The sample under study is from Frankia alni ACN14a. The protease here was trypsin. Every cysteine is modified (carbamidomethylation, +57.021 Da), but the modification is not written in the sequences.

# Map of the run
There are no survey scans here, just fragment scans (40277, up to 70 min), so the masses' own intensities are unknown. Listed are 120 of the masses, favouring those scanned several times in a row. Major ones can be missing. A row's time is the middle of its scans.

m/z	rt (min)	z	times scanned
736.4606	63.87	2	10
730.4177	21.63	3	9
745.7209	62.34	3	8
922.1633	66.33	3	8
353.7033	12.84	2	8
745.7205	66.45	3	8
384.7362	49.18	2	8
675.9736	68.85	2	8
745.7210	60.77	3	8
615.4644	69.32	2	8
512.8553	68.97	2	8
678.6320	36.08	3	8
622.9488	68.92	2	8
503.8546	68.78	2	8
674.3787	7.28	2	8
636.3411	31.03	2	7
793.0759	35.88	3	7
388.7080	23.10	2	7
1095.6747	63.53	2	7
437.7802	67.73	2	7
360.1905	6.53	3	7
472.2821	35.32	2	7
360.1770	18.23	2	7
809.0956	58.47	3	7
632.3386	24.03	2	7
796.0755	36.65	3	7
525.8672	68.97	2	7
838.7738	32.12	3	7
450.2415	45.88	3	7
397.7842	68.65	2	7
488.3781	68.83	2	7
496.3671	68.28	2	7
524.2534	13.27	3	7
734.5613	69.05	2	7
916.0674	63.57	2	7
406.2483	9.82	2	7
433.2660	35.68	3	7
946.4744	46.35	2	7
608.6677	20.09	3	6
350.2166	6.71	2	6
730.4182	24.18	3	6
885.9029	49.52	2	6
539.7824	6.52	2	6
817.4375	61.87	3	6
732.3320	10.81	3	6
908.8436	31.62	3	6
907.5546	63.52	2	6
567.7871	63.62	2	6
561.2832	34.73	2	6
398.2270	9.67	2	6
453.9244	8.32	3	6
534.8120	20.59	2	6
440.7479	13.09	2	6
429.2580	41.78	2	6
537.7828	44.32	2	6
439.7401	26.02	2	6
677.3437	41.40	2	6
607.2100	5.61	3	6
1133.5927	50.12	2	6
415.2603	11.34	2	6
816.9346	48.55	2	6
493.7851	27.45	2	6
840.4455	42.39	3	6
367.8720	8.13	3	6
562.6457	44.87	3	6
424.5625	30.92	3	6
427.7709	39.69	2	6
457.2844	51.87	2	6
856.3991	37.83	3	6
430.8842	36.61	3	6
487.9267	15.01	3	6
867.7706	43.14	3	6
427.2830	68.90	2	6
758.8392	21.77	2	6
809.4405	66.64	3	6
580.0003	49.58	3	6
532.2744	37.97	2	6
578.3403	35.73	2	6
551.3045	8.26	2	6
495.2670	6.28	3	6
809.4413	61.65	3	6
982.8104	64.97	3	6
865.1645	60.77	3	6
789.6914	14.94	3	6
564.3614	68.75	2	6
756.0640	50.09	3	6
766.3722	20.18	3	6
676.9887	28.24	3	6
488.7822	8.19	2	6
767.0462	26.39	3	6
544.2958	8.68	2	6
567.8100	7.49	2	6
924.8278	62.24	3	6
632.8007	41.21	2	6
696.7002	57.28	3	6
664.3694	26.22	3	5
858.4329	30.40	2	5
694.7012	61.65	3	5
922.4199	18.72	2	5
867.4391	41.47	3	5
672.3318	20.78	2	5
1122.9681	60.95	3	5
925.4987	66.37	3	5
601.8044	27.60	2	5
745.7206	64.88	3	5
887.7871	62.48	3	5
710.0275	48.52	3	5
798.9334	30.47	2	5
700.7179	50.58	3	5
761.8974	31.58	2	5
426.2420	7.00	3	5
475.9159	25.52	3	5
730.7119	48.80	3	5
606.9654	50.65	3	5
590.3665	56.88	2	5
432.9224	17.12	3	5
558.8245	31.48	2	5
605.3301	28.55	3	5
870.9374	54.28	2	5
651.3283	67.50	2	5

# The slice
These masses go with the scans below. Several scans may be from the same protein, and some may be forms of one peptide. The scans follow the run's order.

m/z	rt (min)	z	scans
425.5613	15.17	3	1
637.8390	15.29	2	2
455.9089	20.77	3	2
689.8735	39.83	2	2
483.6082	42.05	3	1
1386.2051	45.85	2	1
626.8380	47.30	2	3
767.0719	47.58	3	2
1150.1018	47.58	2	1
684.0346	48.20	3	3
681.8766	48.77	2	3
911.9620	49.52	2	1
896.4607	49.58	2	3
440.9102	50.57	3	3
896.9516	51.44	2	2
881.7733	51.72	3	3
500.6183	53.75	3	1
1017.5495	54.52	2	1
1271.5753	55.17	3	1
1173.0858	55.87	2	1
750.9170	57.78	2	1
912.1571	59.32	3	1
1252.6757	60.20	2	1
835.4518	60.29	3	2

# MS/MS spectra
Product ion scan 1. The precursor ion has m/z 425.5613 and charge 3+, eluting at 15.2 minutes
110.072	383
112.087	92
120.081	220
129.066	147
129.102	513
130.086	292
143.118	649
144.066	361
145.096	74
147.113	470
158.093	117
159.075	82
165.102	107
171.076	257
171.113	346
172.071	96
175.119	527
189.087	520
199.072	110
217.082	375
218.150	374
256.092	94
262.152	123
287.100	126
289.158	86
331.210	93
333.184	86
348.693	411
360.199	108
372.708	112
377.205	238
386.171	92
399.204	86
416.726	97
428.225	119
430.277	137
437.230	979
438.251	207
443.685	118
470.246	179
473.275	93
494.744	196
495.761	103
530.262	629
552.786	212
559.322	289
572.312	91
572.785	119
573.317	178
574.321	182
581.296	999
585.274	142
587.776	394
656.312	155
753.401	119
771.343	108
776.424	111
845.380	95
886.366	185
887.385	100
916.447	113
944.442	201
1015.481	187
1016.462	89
Match: LGNDVSRESVAK - near certain, 99%
Source protein: Branched-chain amino acid ABC transporter (FRAAL0725, Q0RSR2)
Labelled peaks: y1 = 147.113, y2 = 218.150, y7 = 776.424, y8(2+) = 438.251, y9(2+) = 495.761, y10(2+) = 552.786, y11(2+) = 581.296, b2 = 171.113, y1-H2O = 129.102, y1-NH3 = 130.086, y11-NH3(2+) = 572.785, a2 = 143.118, internal GND = 287.100, immonium R-NH3 = 112.087

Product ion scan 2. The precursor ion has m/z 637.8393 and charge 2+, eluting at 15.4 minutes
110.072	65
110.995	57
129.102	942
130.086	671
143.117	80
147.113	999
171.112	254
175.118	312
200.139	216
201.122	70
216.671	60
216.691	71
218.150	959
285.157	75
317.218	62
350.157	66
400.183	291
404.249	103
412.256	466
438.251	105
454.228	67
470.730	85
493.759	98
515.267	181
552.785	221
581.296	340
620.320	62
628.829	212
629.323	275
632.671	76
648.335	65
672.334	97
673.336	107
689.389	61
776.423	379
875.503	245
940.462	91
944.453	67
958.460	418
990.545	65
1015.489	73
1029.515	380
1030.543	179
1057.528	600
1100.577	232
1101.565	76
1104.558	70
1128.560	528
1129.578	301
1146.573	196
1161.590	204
The same neutral mass as scan 1, at another charge and at about the same time. Recurring here: that scan's b2, y1, y2, y7, y8(2+), y10(2+) and y11(2+).
Match: LGNDVSRESVAK - near certain, 99%
Source protein: Branched-chain amino acid ABC transporter (FRAAL0725, Q0RSR2)
Labelled peaks: y1 = 147.113, y2 = 218.150, y3 = 317.218, y4 = 404.249, y6 = 689.389, y7 = 776.423, y8 = 875.503, y8(2+) = 438.251, y10 = 1104.558, y10(2+) = 552.785, y11 = 1161.590, y11(2+) = 581.296, b2 = 171.112, b3 = 285.157, b4 = 400.183, b9 = 958.460, b10 = 1057.528, b11 = 1128.560, y1-H2O = 129.102, y1-NH3 = 130.086, y2-H2O = 200.139, y2-NH3 = 201.122, b9-H2O(2+) = 470.730, a2 = 143.117, parent-H2O(2+) = 628.829, parent-NH3(2+) = 629.323

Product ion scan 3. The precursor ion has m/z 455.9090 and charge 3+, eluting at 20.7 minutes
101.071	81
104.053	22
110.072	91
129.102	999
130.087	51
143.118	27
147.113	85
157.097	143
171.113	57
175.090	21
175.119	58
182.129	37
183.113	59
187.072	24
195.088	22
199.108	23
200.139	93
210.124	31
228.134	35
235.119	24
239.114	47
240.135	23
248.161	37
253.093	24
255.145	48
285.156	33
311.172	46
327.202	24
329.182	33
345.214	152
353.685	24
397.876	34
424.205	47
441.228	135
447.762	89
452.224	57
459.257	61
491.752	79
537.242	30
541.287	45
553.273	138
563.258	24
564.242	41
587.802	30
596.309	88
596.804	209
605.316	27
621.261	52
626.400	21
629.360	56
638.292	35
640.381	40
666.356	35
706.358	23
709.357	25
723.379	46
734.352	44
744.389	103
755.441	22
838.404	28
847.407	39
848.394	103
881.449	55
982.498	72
Match: GVQVTHDGINPTK - near certain, 99%
Source protein: Branched-chain amino acid ABC transporter (FRAAL0725, Q0RSR2)
Labelled peaks: y1 = 147.113, y2 = 248.161, y3 = 345.214, y4 = 459.257, y6 = 629.360, y7 = 744.389, y8 = 881.449, y8(2+) = 441.228, y9 = 982.498, y9(2+) = 491.752, y10(2+) = 541.287, y11(2+) = 605.316, b2 = 157.097, b3 = 285.156, y1-NH3 = 130.087, y3-H2O = 327.202, y11-H2O(2+) = 596.309, y11-NH3(2+) = 596.804, a2 = 129.102, internal GI-CO = 143.118, internal GI = 171.113, internal PT = 199.108, internal VQ-CO = 200.139, internal VQ = 228.134, internal TH = 239.114, internal HD = 253.093, internal QVT-H2O = 311.172, internal QVT = 329.182, immonium Q = 101.071, immonium H = 110.072

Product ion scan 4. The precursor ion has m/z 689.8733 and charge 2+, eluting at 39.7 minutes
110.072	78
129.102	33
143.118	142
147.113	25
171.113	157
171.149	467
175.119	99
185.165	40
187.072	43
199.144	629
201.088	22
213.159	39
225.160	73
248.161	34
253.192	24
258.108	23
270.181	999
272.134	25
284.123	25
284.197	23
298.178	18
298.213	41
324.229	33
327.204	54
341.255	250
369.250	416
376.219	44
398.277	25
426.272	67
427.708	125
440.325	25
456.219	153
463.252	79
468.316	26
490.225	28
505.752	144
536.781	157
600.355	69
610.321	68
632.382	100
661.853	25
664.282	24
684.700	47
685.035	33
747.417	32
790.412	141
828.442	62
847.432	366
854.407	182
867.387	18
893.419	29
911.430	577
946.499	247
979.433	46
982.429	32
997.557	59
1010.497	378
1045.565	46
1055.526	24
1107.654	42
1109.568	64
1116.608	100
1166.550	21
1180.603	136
Match: VVAVVGPM[+15.9949]FSGATK - near certain, 99%
Source protein: Branched-chain amino acid ABC transporter (FRAAL0725, Q0RSR2)
Labelled peaks: y1 = 147.113, y2 = 248.161, y4 = 376.219, y5 = 463.252, y6 = 610.321, y8 = 854.407, y8(2+) = 427.708, y9 = 911.430, y9(2+) = 456.219, y10 = 1010.497, y10(2+) = 505.752, y11 = 1109.568, y12 = 1180.603, b2 = 199.144, b3 = 270.181, b4 = 369.250, b5 = 468.316, y1-H2O = 129.102, y8-CH4SO = 790.412, y9-CH4SO = 847.432, y9-H2O = 893.419, y10-CH4SO = 946.499, y11-CH4SO = 1045.565, y12-CH4SO = 1116.608, a2 = 171.149, a4 = 341.255, a5 = 440.325, internal VA-CO = 143.118, internal VA = 171.113, internal AVVG = 327.204

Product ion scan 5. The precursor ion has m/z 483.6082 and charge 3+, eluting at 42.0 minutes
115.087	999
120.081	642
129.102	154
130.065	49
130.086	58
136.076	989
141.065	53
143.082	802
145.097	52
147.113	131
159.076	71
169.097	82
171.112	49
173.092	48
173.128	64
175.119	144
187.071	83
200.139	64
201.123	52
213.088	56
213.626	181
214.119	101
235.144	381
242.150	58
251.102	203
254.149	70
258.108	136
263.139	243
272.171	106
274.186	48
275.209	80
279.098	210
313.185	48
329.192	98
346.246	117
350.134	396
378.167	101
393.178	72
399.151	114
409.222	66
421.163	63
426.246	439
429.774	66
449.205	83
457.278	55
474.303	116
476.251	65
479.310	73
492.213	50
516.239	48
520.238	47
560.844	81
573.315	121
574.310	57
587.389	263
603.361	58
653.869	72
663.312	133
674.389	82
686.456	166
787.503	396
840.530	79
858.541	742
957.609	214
Match: AAADYVATVLQAKK - near certain, 99%
Source protein: Branched-chain amino acid ABC transporter (FRAAL0725, Q0RSR2)
Labelled peaks: y1 = 147.113, y2 = 275.209, y3 = 346.246, y4 = 474.303, y5 = 587.389, y6 = 686.456, y7 = 787.503, y8 = 858.541, y8(2+) = 429.774, y9 = 957.609, y9(2+) = 479.310, y10(2+) = 560.844, y12(2+) = 653.869, b2 = 143.082, b3 = 214.119, b5 = 492.213, y1-H2O = 129.102, y1-NH3 = 130.086, y4-NH3 = 457.278, y8-H2O = 840.530, a2 = 115.087, internal AT-CO = 145.097, internal AD-CO = 159.076, internal VA = 171.112, internal AT = 173.092, internal TV-CO = 173.128, internal AD = 187.071, internal AK = 200.139, internal TV = 201.123, internal LQ = 242.150, internal DY-CO = 251.102, internal AAD = 258.108, internal DY = 279.098, internal LQA = 313.185, internal ADY = 350.134, internal DYV = 378.167, internal ADYV = 449.205, immonium Y = 136.076
Another precursor seems to contribute: VYVNPDADFPGPR, charge 3, m/z 482.90; its peaks: y1 = 175.119, b2 = 263.139, y2 = 272.171, y3 = 329.192, y4 = 426.246, b4 = 476.251, y5 = 573.315

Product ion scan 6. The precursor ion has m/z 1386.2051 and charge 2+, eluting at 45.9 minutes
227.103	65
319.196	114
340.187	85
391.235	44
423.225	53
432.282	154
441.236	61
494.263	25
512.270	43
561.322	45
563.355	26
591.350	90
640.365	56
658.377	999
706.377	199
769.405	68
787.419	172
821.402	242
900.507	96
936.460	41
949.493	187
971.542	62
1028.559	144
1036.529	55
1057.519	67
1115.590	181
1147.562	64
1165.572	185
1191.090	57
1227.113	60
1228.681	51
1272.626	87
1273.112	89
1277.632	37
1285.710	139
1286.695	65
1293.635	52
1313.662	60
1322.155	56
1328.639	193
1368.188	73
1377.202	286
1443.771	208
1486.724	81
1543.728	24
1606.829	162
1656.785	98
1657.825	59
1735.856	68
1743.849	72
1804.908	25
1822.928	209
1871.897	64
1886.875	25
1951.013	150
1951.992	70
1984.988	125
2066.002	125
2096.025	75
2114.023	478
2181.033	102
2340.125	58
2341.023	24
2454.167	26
Match: KVYSLDDKSEYGTGLSGALEPELTAK - near certain, 99%
Source protein: Branched-chain amino acid ABC transporter (FRAAL0725, Q0RSR2)
Labelled peaks: y3 = 319.196, y4 = 432.282, y5 = 561.322, y6 = 658.377, y7 = 787.419, y8 = 900.507, y9 = 971.542, y10 = 1028.559, y11 = 1115.590, y12 = 1228.681, y13 = 1285.710, y15 = 1443.771, y16 = 1606.829, y17 = 1735.856, y18 = 1822.928, y19 = 1951.013, y20 = 2066.002, y21 = 2181.033, y22(2+) = 1147.562, y23(2+) = 1191.090, y24(2+) = 1272.626, y25(2+) = 1322.155, b3 = 391.235, b5 = 591.350, b6 = 706.377, b7 = 821.402, b8 = 949.493, b9 = 1036.529, b10 = 1165.572, b11 = 1328.639, b13 = 1486.724, b14 = 1543.728, b16 = 1743.849, b18 = 1871.897, b18(2+) = 936.460, b19 = 1984.988, b20 = 2114.023, b20(2+) = 1057.519, b22 = 2340.125, b23(2+) = 1227.113, b24(2+) = 1277.632, y6-H2O = 640.365, y7-H2O = 769.405, y18-H2O = 1804.908, y25-NH3(2+) = 1313.662, b20-H2O = 2096.025, a5 = 563.355, parent-H2O(2+) = 1377.202, internal EP = 227.103, internal LEP = 340.187, internal PELT = 441.236, internal PELTA = 512.270

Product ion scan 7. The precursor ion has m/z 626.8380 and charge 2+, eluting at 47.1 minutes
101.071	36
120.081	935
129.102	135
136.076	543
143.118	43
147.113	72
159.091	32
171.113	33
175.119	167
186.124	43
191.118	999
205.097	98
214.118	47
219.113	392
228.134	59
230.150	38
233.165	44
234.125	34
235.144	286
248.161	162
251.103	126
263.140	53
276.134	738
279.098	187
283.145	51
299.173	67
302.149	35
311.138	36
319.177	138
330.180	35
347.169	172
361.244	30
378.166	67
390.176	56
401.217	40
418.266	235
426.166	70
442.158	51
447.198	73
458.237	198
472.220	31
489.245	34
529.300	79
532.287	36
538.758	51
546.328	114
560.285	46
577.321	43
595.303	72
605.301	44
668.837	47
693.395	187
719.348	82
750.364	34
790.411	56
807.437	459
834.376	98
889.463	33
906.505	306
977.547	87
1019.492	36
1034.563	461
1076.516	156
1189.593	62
Match: AFGAVNFQGITK - near certain, 99%
Source protein: Branched-chain amino acid ABC transporter (FRAAL0725, Q0RSR2)
Labelled peaks: y1 = 147.113, y2 = 248.161, y3 = 361.244, y4 = 418.266, y5 = 546.328, y6 = 693.395, y7 = 807.437, y8 = 906.505, y9 = 977.547, y10 = 1034.563, b2 = 219.113, b3 = 276.134, b4 = 347.169, b6 = 560.285, y1-H2O = 129.102, y2-H2O = 230.150, y5-NH3 = 529.300, y7-NH3 = 790.411, a2 = 191.118, a4 = 319.177, a6 = 532.287, internal AV-CO = 143.118, internal AV = 171.113, internal VN-CO = 186.124, internal FG = 205.097, internal VN = 214.118, internal GAV = 228.134, internal QGI = 299.173, internal NFQ = 390.176, internal NFQG = 447.198, internal VNFQ = 489.245, immonium Q = 101.071, immonium F = 120.081
Another precursor seems to contribute: VYDYFLGGKDNFPADR, charge 3, m/z 626.30; its peaks: y1 = 175.119, b2 = 263.140, b3 = 378.166, y4 = 458.237, y5 = 605.301, y6 = 719.348, y7 = 834.376, y9 = 1019.492, y10 = 1076.516, y11 = 1189.593

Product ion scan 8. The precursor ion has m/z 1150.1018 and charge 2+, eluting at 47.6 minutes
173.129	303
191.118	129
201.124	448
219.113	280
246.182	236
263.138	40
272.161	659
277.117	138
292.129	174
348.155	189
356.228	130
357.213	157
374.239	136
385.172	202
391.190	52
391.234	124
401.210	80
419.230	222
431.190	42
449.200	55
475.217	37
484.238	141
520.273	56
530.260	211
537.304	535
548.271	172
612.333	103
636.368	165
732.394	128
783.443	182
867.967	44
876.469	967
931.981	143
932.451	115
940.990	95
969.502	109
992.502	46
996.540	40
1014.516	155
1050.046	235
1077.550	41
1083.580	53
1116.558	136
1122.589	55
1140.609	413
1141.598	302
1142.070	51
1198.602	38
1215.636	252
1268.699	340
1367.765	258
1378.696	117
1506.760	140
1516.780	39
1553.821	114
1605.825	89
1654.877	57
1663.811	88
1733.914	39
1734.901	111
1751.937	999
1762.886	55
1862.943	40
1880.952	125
Match: TVAFEPTGEVKGSNVFVYQVK - near certain, 99%
Source protein: Branched-chain amino acid ABC transporter (FRAAL0725, Q0RSR2)
Labelled peaks: y2 = 246.182, y3 = 374.239, y4 = 537.304, y5 = 636.368, y6 = 783.443, y8 = 996.540, y9 = 1083.580, y10 = 1140.609, y11 = 1268.699, y12 = 1367.765, y14 = 1553.821, y15 = 1654.877, y16 = 1751.937, y16(2+) = 876.469, y17 = 1880.952, y17(2+) = 940.990, y18(2+) = 1014.516, y19(2+) = 1050.046, b2 = 201.124, b3 = 272.161, b4 = 419.230, b5 = 548.271, b9 = 932.451, b15 = 1516.780, b16 = 1663.811, b17 = 1762.886, y3-H2O = 356.228, y3-NH3 = 357.213, y4-NH3 = 520.273, y10-H2O = 1122.589, y16-H2O = 1733.914, y16-NH3 = 1734.901, y16-NH3(2+) = 867.967, y17-H2O = 1862.943, y17-H2O(2+) = 931.981, b5-H2O = 530.260, b12-H2O = 1198.602, a2 = 173.129, a4 = 391.234, parent-NH3(2+) = 1141.598, internal AF-CO = 191.118, internal AF = 219.113, internal VY = 263.138, internal FE = 277.117, internal YQ = 292.129, internal AFE = 348.155, internal EPTG = 385.172, internal FEPT = 475.217, internal PTGEV = 484.238, internal PTGEVK = 612.333

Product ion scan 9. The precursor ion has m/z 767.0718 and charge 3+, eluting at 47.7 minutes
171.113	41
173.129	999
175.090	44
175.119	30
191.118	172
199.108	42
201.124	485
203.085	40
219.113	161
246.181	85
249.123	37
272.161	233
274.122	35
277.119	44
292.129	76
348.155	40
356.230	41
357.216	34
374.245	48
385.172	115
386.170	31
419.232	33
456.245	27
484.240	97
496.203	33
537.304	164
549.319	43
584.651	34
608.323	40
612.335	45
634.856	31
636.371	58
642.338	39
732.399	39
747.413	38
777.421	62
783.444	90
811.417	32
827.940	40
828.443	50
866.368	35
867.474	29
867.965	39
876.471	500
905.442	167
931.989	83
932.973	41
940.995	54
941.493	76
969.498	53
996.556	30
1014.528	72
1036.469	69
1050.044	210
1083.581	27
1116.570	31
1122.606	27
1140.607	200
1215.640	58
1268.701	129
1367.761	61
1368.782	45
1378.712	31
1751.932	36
Same neutral mass as scan 8, at another charge and at about the same time. Shared peaks include scan 8's y10, y11, y12, y16, y16(2+), y17(2+), y18(2+) and y19(2+).
Match: TVAFEPTGEVKGSNVFVYQVK - near certain, 99%
Source protein: Branched-chain amino acid ABC transporter (FRAAL0725, Q0RSR2)
Labelled peaks: y2 = 246.181, y4 = 537.304, y5 = 636.371, y6 = 783.444, y8 = 996.556, y9 = 1083.581, y10 = 1140.607, y11 = 1268.701, y11(2+) = 634.856, y12 = 1367.761, y14(2+) = 777.421, y15(2+) = 827.940, y16 = 1751.932, y16(2+) = 876.471, y17(2+) = 940.995, y18(2+) = 1014.528, y19(2+) = 1050.044, b2 = 201.124, b3 = 272.161, b4 = 419.232, y3-H2O = 356.230, y3-NH3 = 357.216, y10-H2O = 1122.606, y16-H2O(2+) = 867.474, y16-NH3(2+) = 867.965, y17-H2O(2+) = 931.989, a2 = 173.129, internal VA = 171.113, internal AF-CO = 191.118, internal PT = 199.108, internal AF = 219.113, internal FE-CO = 249.123, internal FE = 277.119, internal YQ = 292.129, internal AFE = 348.155, internal EPTG = 385.172, internal PTGEV = 484.240, internal PTGEVK = 612.335, y15(2+)+i = 828.443, y17(2+)+i = 941.493

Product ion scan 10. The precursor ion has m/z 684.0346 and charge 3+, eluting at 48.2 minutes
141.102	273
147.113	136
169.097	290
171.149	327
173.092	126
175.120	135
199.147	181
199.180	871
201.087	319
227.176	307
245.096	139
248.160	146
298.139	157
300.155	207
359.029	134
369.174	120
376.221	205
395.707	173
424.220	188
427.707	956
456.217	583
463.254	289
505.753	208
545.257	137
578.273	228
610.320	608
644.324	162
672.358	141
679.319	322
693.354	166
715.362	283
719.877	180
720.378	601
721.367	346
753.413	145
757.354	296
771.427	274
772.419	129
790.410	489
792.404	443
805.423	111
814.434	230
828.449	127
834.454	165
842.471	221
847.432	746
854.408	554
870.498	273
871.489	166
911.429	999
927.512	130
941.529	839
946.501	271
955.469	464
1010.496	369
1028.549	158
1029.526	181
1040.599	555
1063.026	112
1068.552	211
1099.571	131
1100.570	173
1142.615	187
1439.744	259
Relative to scan 4, the neutral mass is about 671.35 Da heavier. The peaks in common include scan 4's y5, y6, y8, y8(2+), y9, y9(2+), y10 and y10(2+). Shifted by that mass: scan 4's b2 to 870.498 (b8 here), b3 to 941.529 (b9 here), b4 to 1040.599 (b10 here).
Match: LIDDSKVVAVVGPM[+15.9949]FSGATK - near certain, 99%
Source protein: Branched-chain amino acid ABC transporter (FRAAL0725, Q0RSR2)
Labelled peaks: y1 = 147.113, y2 = 248.160, y4 = 376.221, y5 = 463.254, y6 = 610.320, y7 = 757.354, y8 = 854.408, y8(2+) = 427.707, y9 = 911.429, y9(2+) = 456.217, y10 = 1010.496, y10(2+) = 505.753, b2 = 227.176, b6 = 672.358, b7 = 771.427, b8 = 870.498, b9 = 941.529, b10 = 1040.599, y7-CH4SO = 693.354, y8-CH4SO = 790.410, y8-CH4SO(2+) = 395.707, y9-CH4SO = 847.432, y9-CH4SO(2+) = 424.220, y10-CH4SO = 946.501, b7-H2O = 753.413, a2 = 199.180, internal AT = 173.092, internal PM[+15.9949] = 245.096

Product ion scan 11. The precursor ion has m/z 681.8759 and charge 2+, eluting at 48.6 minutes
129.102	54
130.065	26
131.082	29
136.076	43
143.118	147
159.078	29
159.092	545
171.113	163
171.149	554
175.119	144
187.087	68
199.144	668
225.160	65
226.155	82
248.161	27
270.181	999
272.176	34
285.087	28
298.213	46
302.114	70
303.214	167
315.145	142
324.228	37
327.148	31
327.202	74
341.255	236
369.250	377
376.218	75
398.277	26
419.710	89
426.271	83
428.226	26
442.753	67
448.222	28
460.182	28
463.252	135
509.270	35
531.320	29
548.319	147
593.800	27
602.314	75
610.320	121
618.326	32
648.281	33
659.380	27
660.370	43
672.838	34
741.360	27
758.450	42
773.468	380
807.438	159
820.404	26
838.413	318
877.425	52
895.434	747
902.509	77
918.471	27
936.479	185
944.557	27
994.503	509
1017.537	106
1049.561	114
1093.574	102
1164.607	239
Against scan 4, the neutral mass is about 15.99 Da lighter. Shared peaks include that scan's b2, b3, b4, y2, y4, y5 and y6. Shifted by that mass, divided by the ion's charge: scan 4's y8 to 838.413, y8(2+) to 419.710, y9 to 895.434, y9(2+) to 448.222, y10 to 994.503.
Match: VVAVVGPMFSGATK - near certain, 99%
Source protein: Branched-chain amino acid ABC transporter (FRAAL0725, Q0RSR2)
Labelled peaks: y2 = 248.161, y4 = 376.218, y5 = 463.252, y6 = 610.320, y7 = 741.360, y8 = 838.413, y8(2+) = 419.710, y9 = 895.434, y9(2+) = 448.222, y10 = 994.503, y11 = 1093.574, y12 = 1164.607, b2 = 199.144, b3 = 270.181, b4 = 369.250, y1-H2O = 129.102, y8-H2O = 820.404, y9-H2O = 877.425, a2 = 171.149, a4 = 341.255, internal VA-CO = 143.118, internal VA = 171.113, internal AVVG = 327.202

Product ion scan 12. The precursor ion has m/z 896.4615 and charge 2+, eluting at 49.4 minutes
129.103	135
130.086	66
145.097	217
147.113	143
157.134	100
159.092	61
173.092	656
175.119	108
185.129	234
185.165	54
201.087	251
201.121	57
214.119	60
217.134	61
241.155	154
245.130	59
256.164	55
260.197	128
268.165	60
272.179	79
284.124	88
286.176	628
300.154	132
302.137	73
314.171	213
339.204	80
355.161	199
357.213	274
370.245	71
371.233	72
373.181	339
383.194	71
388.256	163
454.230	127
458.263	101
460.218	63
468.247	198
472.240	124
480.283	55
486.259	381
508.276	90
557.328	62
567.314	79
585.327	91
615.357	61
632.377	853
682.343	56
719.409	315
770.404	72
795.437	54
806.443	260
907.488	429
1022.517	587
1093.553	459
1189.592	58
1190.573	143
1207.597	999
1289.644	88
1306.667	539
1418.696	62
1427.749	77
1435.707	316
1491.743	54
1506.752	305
Match: TAIAEVNADTSSPFQLK - near certain, 99%
Source protein: Branched-chain amino acid ABC transporter (FRAAL0725, Q0RSR2)
Labelled peaks: y1 = 147.113, y2 = 260.197, y3 = 388.256, y5 = 632.377, y6 = 719.409, y7 = 806.443, y8 = 907.488, y9 = 1022.517, y10 = 1093.553, y11 = 1207.597, y12 = 1306.667, y13 = 1435.707, y14 = 1506.752, b2 = 173.092, b3 = 286.176, b4 = 357.213, b5 = 486.259, b6 = 585.327, b8 = 770.404, y1-H2O = 129.103, y1-NH3 = 130.086, y3-H2O = 370.245, y3-NH3 = 371.233, y5-NH3 = 615.357, y11-H2O = 1189.592, y11-NH3 = 1190.573, y12-NH3 = 1289.644, b3-H2O = 268.165, b4-H2O = 339.204, b5-H2O = 468.247, b6-H2O = 567.314, b7-NH3 = 682.343, a2 = 145.097, a5 = 458.263, a6 = 557.328, internal AI-CO = 157.134, internal AI = 185.129, internal AE = 201.087, internal VN = 214.119, internal PF-CO = 217.134, internal PF = 245.130, internal AIA = 256.164, internal AEV = 300.154, internal IAE = 314.171, internal SPFQ = 460.218

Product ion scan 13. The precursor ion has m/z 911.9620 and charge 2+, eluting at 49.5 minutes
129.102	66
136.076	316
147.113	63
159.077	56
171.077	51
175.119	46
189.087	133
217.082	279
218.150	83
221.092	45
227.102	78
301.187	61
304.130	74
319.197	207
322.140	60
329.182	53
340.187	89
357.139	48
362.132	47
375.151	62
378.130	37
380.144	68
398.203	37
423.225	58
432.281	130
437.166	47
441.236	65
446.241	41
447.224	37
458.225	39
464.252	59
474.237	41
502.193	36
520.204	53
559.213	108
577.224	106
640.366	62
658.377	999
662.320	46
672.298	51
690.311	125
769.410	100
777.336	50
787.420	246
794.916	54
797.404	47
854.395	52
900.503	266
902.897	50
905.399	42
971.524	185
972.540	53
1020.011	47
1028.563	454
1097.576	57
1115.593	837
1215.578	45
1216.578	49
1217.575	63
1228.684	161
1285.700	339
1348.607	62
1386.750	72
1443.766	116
Against scan 6, this peptide measures about 948.49 Da lighter. The peaks in common include that scan's y6, y7, y8, y10, y11, y12, y13 and y15. Moved by the same mass: scan 6's b10 to 217.082 (b2 here), b11 to 380.144 (b3 here).
Match: SEYGTGLSGALEPELTAK - very likely, 90%
Source protein: Branched-chain amino acid ABC transporter (FRAAL0725, Q0RSR2)
Labelled peaks: y1 = 147.113, y2 = 218.150, y3 = 319.197, y4 = 432.281, y6 = 658.377, y7 = 787.420, y8 = 900.503, y10 = 1028.563, y11 = 1115.593, y12 = 1228.684, y13 = 1285.700, y14 = 1386.750, y15 = 1443.766, b2 = 217.082, b3 = 380.144, b4 = 437.166, y1-H2O = 129.102, y3-H2O = 301.187, y6-H2O = 640.366, y7-H2O = 769.410, y11-H2O = 1097.576, y16-H2O(2+) = 794.916, b3-H2O = 362.132, b5-H2O = 520.204, b6-H2O = 577.224, b7-H2O = 690.311, b8-H2O = 777.336, b10-H2O = 905.399, a2 = 189.087, internal GT = 159.077, internal YG = 221.092, internal EP = 227.102, internal YGT-H2O = 304.130, internal YGT = 322.140, internal GTGL = 329.182, internal LEP = 340.187, internal PELT = 441.236, immonium Y = 136.076

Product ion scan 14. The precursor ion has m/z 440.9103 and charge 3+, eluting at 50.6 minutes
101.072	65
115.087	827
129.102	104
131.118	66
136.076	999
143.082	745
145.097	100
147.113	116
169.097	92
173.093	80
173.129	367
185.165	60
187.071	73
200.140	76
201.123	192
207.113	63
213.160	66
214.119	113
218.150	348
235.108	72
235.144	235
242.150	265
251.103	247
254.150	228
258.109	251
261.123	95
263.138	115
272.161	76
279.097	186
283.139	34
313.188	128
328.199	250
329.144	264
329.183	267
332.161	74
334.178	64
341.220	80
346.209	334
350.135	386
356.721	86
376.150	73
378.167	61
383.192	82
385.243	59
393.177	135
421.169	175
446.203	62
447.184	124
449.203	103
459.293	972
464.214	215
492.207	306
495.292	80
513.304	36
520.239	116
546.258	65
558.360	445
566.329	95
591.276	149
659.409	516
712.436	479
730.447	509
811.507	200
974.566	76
Against scan 5, the neutral mass is about 128.09 Da lighter. Shared peaks include scan 5's b2, b3, b5 and y1. Shifted by that mass: that scan's y3 to 218.150 (y2 here), y4 to 346.209 (y3 here), y5 to 459.293 (y4 here), y6 to 558.360 (y5 here), y7 to 659.409 (y6 here).
Match: AAADYVATVLQAK - near certain, 99%
Source protein: Branched-chain amino acid ABC transporter (FRAAL0725, Q0RSR2)
Labelled peaks: y1 = 147.113, y2 = 218.150, y3 = 346.209, y4 = 459.293, y5 = 558.360, y6 = 659.409, y7 = 730.447, b2 = 143.082, b3 = 214.119, b4 = 329.144, b5 = 492.207, b6 = 591.276, y1-H2O = 129.102, y2-H2O = 200.140, y2-NH3 = 201.123, y3-H2O = 328.199, y3-NH3 = 329.183, y7-H2O = 712.436, y7-H2O(2+) = 356.721, y8-H2O = 811.507, y9-H2O = 974.566, a2 = 115.087, a5 = 464.214, internal AT-CO = 145.097, internal AT = 173.093, internal VL-CO = 185.165, internal AD = 187.071, internal VL = 213.160, internal YV-CO = 235.144, internal LQ = 242.150, internal DY-CO = 251.103, internal VAT-H2O = 254.150, internal AAD = 258.109, internal YV = 263.138, internal VAT = 272.161, internal DY = 279.097, internal LQA = 313.188, internal YVA = 334.178, internal VLQ = 341.220, internal ADY = 350.135, internal DYV = 378.167, internal ATVL = 385.243, internal AADY = 421.169, internal ADYV = 449.203, immonium Q = 101.072, immonium Y = 136.076

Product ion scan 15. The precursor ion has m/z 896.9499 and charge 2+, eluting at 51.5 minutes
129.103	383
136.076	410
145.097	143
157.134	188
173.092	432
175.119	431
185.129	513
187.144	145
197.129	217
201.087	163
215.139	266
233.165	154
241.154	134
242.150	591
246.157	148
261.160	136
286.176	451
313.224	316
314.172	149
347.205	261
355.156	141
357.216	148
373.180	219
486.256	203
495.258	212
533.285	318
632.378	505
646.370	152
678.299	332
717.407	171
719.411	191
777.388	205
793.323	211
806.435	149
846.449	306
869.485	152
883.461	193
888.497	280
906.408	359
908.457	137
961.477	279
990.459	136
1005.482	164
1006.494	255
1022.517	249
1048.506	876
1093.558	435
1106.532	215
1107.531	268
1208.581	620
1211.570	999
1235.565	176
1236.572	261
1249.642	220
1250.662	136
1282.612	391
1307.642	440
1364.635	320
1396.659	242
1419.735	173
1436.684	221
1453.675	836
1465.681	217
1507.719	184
Against scan 12, this peptide measures about 0.98 Da heavier. Shared peaks include that scan's b3, b4, b5, y5, y6, y7, y9 and y10. Moved by the same mass: scan 12's y11 to 1208.581, y12 to 1307.642, y13 to 1436.684, y14 to 1507.719.
Match: TAIAEVN[+0.9840]ADTSSPFQLK - near certain, 99%
Source protein: Branched-chain amino acid ABC transporter (FRAAL0725, Q0RSR2)
Labelled peaks: y5 = 632.378, y6 = 719.411, y7 = 806.435, y9 = 1022.517, y10 = 1093.558, y11 = 1208.581, y12 = 1307.642, y13 = 1436.684, y14 = 1507.719, b2 = 173.092, b3 = 286.176, b4 = 357.216, b5 = 486.256, y1-H2O = 129.103, y9-NH3 = 1005.482, a2 = 145.097, internal IAE = 314.172

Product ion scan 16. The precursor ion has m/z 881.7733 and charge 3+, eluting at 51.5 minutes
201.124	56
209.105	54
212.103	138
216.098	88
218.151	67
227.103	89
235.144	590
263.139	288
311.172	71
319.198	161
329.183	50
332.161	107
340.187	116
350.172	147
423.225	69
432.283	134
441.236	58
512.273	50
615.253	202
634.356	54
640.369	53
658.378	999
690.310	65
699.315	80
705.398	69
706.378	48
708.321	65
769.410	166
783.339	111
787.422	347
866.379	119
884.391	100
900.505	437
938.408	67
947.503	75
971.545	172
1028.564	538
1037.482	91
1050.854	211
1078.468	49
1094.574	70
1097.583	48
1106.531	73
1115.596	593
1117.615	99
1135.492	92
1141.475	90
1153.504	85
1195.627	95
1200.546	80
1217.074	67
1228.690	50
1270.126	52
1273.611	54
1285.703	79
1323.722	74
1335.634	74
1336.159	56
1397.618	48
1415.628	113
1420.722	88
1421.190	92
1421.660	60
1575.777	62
Relative to scan 6, the neutral mass is about 128.10 Da lighter. Shared peaks include that scan's y6, y7, y8, y9, y10, y11, y12 and y13. Moved by the same mass: that scan's b3 to 263.139 (b2 here), b10 to 1037.482 (b9 here), b11 to 1200.546 (b10 here), b14 to 1415.628 (b13 here).
Match: VYSLDDKSEYGTGLSGALEPELTAK - near certain, 99%
Source protein: Branched-chain amino acid ABC transporter (FRAAL0725, Q0RSR2)
Labelled peaks: y2 = 218.151, y3 = 319.198, y4 = 432.283, y6 = 658.378, y7 = 787.422, y8 = 900.505, y9 = 971.545, y10 = 1028.564, y11 = 1115.596, y12 = 1228.690, y13 = 1285.703, b2 = 263.139, b3 = 350.172, b9 = 1037.482, b10 = 1200.546, b13 = 1415.628, b13(2+) = 708.321, y2-NH3 = 201.124, y6-H2O = 640.369, y7-H2O = 769.410, y11-H2O = 1097.583, b3-H2O = 332.161, b13-H2O = 1397.618, b13-H2O(2+) = 699.315, a2 = 235.144, internal GTG = 216.098, internal EP = 227.103, internal GTGL = 329.183, internal LEP = 340.187, internal PELT = 441.236, internal PELTA = 512.273

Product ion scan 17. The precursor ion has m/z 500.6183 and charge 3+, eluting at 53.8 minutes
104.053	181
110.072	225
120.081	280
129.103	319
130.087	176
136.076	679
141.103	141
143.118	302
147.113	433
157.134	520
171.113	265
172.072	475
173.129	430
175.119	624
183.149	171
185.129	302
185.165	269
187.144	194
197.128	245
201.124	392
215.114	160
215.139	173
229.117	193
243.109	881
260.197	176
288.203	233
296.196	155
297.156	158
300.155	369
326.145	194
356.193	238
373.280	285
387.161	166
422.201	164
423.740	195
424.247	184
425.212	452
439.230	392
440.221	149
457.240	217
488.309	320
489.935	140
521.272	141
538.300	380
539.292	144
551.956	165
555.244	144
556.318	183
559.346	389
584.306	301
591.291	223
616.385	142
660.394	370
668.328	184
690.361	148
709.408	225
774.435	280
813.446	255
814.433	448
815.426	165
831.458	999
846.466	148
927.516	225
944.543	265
Match: NGAITVLGNTADLIK - near certain, 99%
Source protein: Branched-chain amino acid ABC transporter (FRAAL0725, Q0RSR2)
Labelled peaks: y1 = 147.113, y2 = 260.197, y3 = 373.280, y3(2+) = 187.144, y4 = 488.309, y5 = 559.346, y6 = 660.394, y7 = 774.435, y8 = 831.458, y9 = 944.543, b2 = 172.072, b3 = 243.109, b4 = 356.193, b5 = 457.240, y1-H2O = 129.103, y1-NH3 = 130.087, y8-H2O = 813.446, y8-NH3 = 814.433, y9-NH3 = 927.516, b5-H2O = 439.230, b6-H2O = 538.300, a3 = 215.114, internal LG-CO = 143.118, internal AI-CO = 157.134, internal LG = 171.113, internal TV-CO = 173.129, internal AI = 185.129, internal IT-H2O = 197.128, internal TV = 201.124, internal IT = 215.139, internal DL = 229.117, internal ADL = 300.155

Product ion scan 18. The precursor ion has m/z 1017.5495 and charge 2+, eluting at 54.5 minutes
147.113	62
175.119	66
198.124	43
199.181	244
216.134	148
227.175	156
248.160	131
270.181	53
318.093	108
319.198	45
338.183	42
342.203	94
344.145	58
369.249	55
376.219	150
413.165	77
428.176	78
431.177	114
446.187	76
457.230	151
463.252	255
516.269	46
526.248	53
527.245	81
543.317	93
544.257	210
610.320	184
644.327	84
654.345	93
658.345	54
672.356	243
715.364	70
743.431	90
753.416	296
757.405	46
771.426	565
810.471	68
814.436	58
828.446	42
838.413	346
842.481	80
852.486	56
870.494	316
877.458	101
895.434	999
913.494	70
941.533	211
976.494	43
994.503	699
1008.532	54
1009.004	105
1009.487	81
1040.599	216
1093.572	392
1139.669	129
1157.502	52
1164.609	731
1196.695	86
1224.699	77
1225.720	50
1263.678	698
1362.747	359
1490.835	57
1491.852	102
Against scan 10, the neutral mass is about 16.00 Da lighter. Shared peaks include scan 10's b8, b9, b10, y1, y2, y4, y5 and y6. Shifted by that mass: scan 10's y8 to 838.413, y9 to 895.434, y10 to 994.503.
Match: LIDDSKVVAVVGPMFSGATK - near certain, 99%
Source protein: Branched-chain amino acid ABC transporter (FRAAL0725, Q0RSR2)
Labelled peaks: y1 = 147.113, y2 = 248.160, y3 = 319.198, y4 = 376.219, y5 = 463.252, y6 = 610.320, y8 = 838.413, y9 = 895.434, y10 = 994.503, y11 = 1093.572, y12 = 1164.609, y13 = 1263.678, y14 = 1362.747, y15 = 1490.835, b2 = 227.175, b3 = 342.203, b4 = 457.230, b5 = 544.257, b6 = 672.356, b7 = 771.426, b8 = 870.494, b9 = 941.533, b10 = 1040.599, b11 = 1139.669, b12 = 1196.695, y10-H2O = 976.494, b5-H2O = 526.248, b6-H2O = 654.345, b7-H2O = 753.416, b8-H2O = 852.486, a2 = 199.181, a5 = 516.269, a7 = 743.431, internal SK-H2O = 198.124, internal SK = 216.134, internal VVA = 270.181, internal DDS = 318.093, internal IDD = 344.145, internal VVAV = 369.249, internal IDDS = 431.177, internal DDSK = 446.187

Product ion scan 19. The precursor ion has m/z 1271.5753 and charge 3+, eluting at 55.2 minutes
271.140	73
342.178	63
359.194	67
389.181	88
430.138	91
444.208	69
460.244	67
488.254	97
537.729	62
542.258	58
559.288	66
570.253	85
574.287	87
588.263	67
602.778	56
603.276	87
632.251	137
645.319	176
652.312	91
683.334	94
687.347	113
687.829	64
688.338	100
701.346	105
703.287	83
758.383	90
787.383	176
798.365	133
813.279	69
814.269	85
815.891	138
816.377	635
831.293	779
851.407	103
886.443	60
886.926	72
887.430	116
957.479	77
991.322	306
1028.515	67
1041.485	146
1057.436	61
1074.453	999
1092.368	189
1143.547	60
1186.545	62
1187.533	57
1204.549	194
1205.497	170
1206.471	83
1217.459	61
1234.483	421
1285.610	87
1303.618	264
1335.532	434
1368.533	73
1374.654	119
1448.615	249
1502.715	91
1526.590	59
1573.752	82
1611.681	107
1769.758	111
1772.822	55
Match: IASGDGSLDPQYVAQAGAAAAEGTYLTCPCGDANTDPK - near certain, 99%
Source protein: Branched-chain amino acid ABC transporter (FRAAL0725, Q0RSR2)
Labelled peaks: y3 = 359.194, y4 = 460.244, y5 = 574.287, y6 = 645.319, y10 = 1074.453, y10(2+) = 537.729, y11 = 1234.483, y12 = 1335.532, y13 = 1448.615, y14 = 1611.681, y16 = 1769.758, b5 = 444.208, b7 = 588.263, b8 = 701.346, b9 = 816.377, b11 = 1041.485, b12 = 1204.549, b13 = 1303.618, b14 = 1374.654, b15 = 1502.715, b16 = 1573.752, y10-NH3 = 1057.436, y11-NH3 = 1217.459, b7-H2O = 570.253, b8-H2O = 683.334, b9-H2O = 798.365, b12-H2O = 1186.545, b12-NH3 = 1187.533, b13-H2O = 1285.610, internal AQA = 271.140, internal PQY = 389.181, internal PCGD = 430.138, internal PQYV = 488.254, internal PQYVA = 559.288, internal PQYVAQ = 687.347

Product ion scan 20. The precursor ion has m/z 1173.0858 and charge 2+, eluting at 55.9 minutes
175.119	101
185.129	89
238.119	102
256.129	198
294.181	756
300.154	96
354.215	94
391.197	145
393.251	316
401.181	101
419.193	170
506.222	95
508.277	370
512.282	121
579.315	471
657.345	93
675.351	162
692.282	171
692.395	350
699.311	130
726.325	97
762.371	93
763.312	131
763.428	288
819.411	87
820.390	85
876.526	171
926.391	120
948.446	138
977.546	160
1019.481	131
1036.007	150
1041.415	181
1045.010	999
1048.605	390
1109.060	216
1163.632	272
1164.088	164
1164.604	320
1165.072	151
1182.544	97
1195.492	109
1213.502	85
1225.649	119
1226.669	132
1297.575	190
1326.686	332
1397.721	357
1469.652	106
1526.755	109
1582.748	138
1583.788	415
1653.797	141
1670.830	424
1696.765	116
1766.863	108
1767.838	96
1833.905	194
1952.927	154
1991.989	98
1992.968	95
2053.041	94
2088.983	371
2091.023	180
Match: GAKPGTYSGEAYDATLALADVFK - near certain, 99%
Source protein: Branched-chain amino acid ABC transporter (FRAAL0725, Q0RSR2)
Labelled peaks: y2 = 294.181, y3 = 393.251, y4 = 508.277, y5 = 579.315, y6 = 692.395, y7 = 763.428, y8 = 876.526, y10 = 1048.605, y11 = 1163.632, y12 = 1326.686, y13 = 1397.721, y14 = 1526.755, y15 = 1583.788, y16 = 1670.830, y17 = 1833.905, y19 = 1991.989, y20 = 2088.983, y20(2+) = 1045.010, y21(2+) = 1109.060, b4 = 354.215, b6 = 512.282, b7 = 675.351, b8 = 762.371, b9 = 819.411, b10 = 948.446, b11 = 1019.481, b12 = 1182.544, b13 = 1297.575, b15 = 1469.652, b16 = 1582.748, b17 = 1653.797, b18 = 1766.863, b20 = 1952.927, y20-H2O(2+) = 1036.007, b7-H2O = 657.345, b15-H2O(2+) = 726.325, parent-H2O(2+) = 1164.088, internal LA = 185.129, internal PGT-H2O = 238.119, internal PGT = 256.129, internal LAD = 300.154, internal PGTY = 419.193, internal PGTYS = 506.222

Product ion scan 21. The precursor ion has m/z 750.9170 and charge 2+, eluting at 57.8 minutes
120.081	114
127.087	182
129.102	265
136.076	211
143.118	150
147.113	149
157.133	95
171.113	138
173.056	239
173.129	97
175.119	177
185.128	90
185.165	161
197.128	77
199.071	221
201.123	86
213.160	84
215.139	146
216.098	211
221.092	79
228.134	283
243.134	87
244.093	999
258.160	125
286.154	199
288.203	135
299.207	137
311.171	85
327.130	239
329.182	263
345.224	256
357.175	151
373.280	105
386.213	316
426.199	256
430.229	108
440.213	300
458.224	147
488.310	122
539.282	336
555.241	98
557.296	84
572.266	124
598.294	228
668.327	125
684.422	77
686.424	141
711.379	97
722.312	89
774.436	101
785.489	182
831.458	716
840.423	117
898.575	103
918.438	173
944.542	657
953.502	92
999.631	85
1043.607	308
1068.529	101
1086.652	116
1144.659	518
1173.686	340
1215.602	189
Against scan 17, this peptide measures about 0.99 Da heavier. Recurring here: that scan's y1, y3, y4, y7, y8 and y9. Shifted by that mass: scan 17's b2 to 173.056, b3 to 244.093, b4 to 357.175, b5 to 458.224.
Match: N[+0.9840]GAITVLGNTADLIK - near certain, 98%
Source protein: Branched-chain amino acid ABC transporter (FRAAL0725, Q0RSR2)
Labelled peaks: y1 = 147.113, y3 = 373.280, y4 = 488.310, y7 = 774.436, y8 = 831.458, y9 = 944.542, y10 = 1043.607, y11 = 1144.659, b2 = 173.056, b3 = 244.093, b4 = 357.175, b5 = 458.224, b6 = 557.296, y1-H2O = 129.102, b5-H2O = 440.213, b6-H2O = 539.282, a3 = 216.098, a4 = 329.182, a5 = 430.229, internal LG-CO = 143.118, internal AI-CO = 157.133, internal LG = 171.113, internal TV-CO = 173.129, internal AI = 185.128, internal VL-CO = 185.165, internal IT-H2O = 197.128, internal TV = 201.123, internal VL = 213.160, internal IT = 215.139

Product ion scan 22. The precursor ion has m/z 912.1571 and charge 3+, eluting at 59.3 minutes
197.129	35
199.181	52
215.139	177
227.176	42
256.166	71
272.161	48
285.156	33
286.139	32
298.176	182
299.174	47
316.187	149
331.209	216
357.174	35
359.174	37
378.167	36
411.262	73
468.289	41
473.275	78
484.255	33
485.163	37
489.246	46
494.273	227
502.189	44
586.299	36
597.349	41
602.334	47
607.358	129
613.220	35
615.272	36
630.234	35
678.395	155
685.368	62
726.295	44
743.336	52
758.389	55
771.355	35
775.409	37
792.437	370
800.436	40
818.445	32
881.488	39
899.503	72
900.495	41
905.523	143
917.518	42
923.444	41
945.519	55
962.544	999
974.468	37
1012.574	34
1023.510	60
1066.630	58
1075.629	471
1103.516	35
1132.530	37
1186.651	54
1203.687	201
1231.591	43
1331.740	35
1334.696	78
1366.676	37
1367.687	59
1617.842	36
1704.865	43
Match: TITIGFQGVLSGDNQQLGLNALYGVR - near certain, 99%
Source protein: Branched-chain amino acid ABC transporter (FRAAL0725, Q0RSR2)
Labelled peaks: y3 = 331.209, y4 = 494.273, y5 = 607.358, y6 = 678.395, y7 = 792.437, y8 = 905.523, y9 = 962.544, y10 = 1075.629, y11 = 1203.687, y12 = 1331.740, y15 = 1617.842, y16 = 1704.865, b2 = 215.139, b3 = 316.187, b8 = 818.445, b9 = 917.518, y7-NH3 = 775.409, y9-NH3 = 945.519, y11-NH3 = 1186.651, b2-H2O = 197.129, b3-H2O = 298.176, b4-H2O = 411.262, b8-H2O = 800.436, b9-H2O = 899.503, internal TIG = 272.161, internal QGV = 285.156, internal QLG = 299.174, internal NQQL = 484.255

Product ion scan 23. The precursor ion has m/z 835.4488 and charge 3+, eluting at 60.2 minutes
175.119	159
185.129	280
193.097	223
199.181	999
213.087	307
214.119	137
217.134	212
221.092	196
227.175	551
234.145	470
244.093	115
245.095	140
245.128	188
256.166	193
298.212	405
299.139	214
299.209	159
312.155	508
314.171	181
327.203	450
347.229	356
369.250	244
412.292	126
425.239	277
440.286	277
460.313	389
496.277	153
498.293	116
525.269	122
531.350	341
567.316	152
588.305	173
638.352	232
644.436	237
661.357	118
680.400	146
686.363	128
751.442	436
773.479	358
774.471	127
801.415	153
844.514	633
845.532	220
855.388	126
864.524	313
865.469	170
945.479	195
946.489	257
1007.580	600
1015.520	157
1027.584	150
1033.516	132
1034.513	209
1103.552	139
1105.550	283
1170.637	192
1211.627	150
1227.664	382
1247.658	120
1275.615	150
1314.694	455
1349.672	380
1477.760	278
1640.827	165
Match: IIAAAPDVLYYSGYYAELALLSK - near certain, 99%
Source protein: Branched-chain amino acid ABC transporter (FRAAL0725, Q0RSR2)
Labelled peaks: y2 = 234.145, y3 = 347.229, y4 = 460.313, y5 = 531.350, y6 = 644.436, y7 = 773.479, y8 = 844.514, y9 = 1007.580, y10 = 1170.637, y11 = 1227.664, y12 = 1314.694, y13 = 1477.760, y14 = 1640.827, b2 = 227.175, b3 = 298.212, b4 = 369.250, b5 = 440.286, b8 = 751.442, b9 = 864.524, b10 = 1027.584, a2 = 199.181, a5 = 412.292, internal IA = 185.129, internal GY-CO = 193.097, internal PD = 213.087, internal AAA = 214.119, internal GY = 221.092, internal IAA = 256.166, internal PDV = 312.155, internal AEL = 314.171, internal IAAA = 327.203, internal PDVL = 425.239, internal PDVLY = 588.305

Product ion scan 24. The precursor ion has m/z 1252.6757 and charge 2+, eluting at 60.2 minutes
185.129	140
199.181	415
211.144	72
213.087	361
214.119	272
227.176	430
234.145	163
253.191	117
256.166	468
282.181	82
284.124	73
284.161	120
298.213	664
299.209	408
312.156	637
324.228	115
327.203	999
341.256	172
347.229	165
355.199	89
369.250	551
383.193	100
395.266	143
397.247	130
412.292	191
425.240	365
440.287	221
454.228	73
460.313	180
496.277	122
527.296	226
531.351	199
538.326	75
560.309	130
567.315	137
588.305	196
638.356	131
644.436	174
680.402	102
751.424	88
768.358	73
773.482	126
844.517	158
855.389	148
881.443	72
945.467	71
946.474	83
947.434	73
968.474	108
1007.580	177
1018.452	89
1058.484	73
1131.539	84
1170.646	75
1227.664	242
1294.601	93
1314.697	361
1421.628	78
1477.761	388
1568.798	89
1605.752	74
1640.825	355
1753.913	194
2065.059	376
Same neutral mass as scan 23, in a different charge state and at about the same time. Shared peaks include scan 23's y7, y8, y9, y10, y11, y12, y13 and y14.
Match: IIAAAPDVLYYSGYYAELALLSK - near certain, 99%
Source protein: Branched-chain amino acid ABC transporter (FRAAL0725, Q0RSR2)
Labelled peaks: y2 = 234.145, y3 = 347.229, y4 = 460.313, y5 = 531.351, y6 = 644.436, y7 = 773.482, y8 = 844.517, y9 = 1007.580, y10 = 1170.646, y11 = 1227.664, y12 = 1314.697, y13 = 1477.761, y14 = 1640.825, y15 = 1753.913, y18 = 2065.059, b2 = 227.176, b3 = 298.213, b4 = 369.250, b5 = 440.287, a2 = 199.181, a4 = 341.256, a5 = 412.292, internal IA = 185.129, internal PD = 213.087, internal AAA = 214.119, internal IAA = 256.166, internal APD = 284.124, internal PDV = 312.156, internal IAAA = 327.203, internal APDV = 383.193, internal PDVL = 425.240, internal PDVLY = 588.305

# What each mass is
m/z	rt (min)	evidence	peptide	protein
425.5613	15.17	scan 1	LGNDVSRESVAK	Branched-chain amino acid ABC transporter (Q0RSR2)
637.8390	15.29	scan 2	LGNDVSRESVAK	Branched-chain amino acid ABC transporter (Q0RSR2)
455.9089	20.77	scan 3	GVQVTHDGINPTK	Branched-chain amino acid ABC transporter (Q0RSR2)
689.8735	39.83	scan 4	VVAVVGPM[+15.9949]FSGATK	Branched-chain amino acid ABC transporter (Q0RSR2)
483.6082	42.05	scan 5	AAADYVATVLQAKK	Branched-chain amino acid ABC transporter (Q0RSR2)
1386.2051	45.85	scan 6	KVYSLDDKSEYGTGLSGALEPELTAK	Branched-chain amino acid ABC transporter (Q0RSR2)
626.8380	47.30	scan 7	AFGAVNFQGITK	Branched-chain amino acid ABC transporter (Q0RSR2)
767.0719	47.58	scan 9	TVAFEPTGEVKGSNVFVYQVK	Branched-chain amino acid ABC transporter (Q0RSR2)
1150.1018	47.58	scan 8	TVAFEPTGEVKGSNVFVYQVK	Branched-chain amino acid ABC transporter (Q0RSR2)
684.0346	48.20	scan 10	LIDDSKVVAVVGPM[+15.9949]FSGATK	Branched-chain amino acid ABC transporter (Q0RSR2)
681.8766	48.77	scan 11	VVAVVGPMFSGATK	Branched-chain amino acid ABC transporter (Q0RSR2)
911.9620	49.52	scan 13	SEYGTGLSGALEPELTAK	Branched-chain amino acid ABC transporter (Q0RSR2)
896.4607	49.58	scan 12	TAIAEVNADTSSPFQLK	Branched-chain amino acid ABC transporter (Q0RSR2)
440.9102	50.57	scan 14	AAADYVATVLQAK	Branched-chain amino acid ABC transporter (Q0RSR2)
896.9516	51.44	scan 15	TAIAEVN[+0.9840]ADTSSPFQLK	Branched-chain amino acid ABC transporter (Q0RSR2)
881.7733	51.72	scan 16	VYSLDDKSEYGTGLSGALEPELTAK	Branched-chain amino acid ABC transporter (Q0RSR2)
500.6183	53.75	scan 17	NGAITVLGNTADLIK	Branched-chain amino acid ABC transporter (Q0RSR2)
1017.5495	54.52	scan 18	LIDDSKVVAVVGPMFSGATK	Branched-chain amino acid ABC transporter (Q0RSR2)
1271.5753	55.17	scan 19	IASGDGSLDPQYVAQAGAAAAEGTYLTCPCGDANTDPK	Branched-chain amino acid ABC transporter (Q0RSR2)
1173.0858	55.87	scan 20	GAKPGTYSGEAYDATLALADVFK	Branched-chain amino acid ABC transporter (Q0RSR2)
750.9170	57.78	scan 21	N[+0.9840]GAITVLGNTADLIK	Branched-chain amino acid ABC transporter (Q0RSR2)
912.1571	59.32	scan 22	TITIGFQGVLSGDNQQLGLNALYGVR	Branched-chain amino acid ABC transporter (Q0RSR2)
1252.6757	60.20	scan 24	IIAAAPDVLYYSGYYAELALLSK	Branched-chain amino acid ABC transporter (Q0RSR2)
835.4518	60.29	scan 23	IIAAAPDVLYYSGYYAELALLSK	Branched-chain amino acid ABC transporter (Q0RSR2)

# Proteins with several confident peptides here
- Scans 1, 2, 3, 4, 5, 6, 7, 8, 9, 10, 11, 12, 13, 14, 15, 16, 17, 18, 19, 20, 21, 22, 23 and 24: 17 peptides of Branched-chain amino acid ABC transporter (FRAAL0725, Q0RSR2). These scans cover residues 21-63, 83-102, 146-197, 206-228, 239-276, 290-312 and 314-373 of its 374 residues.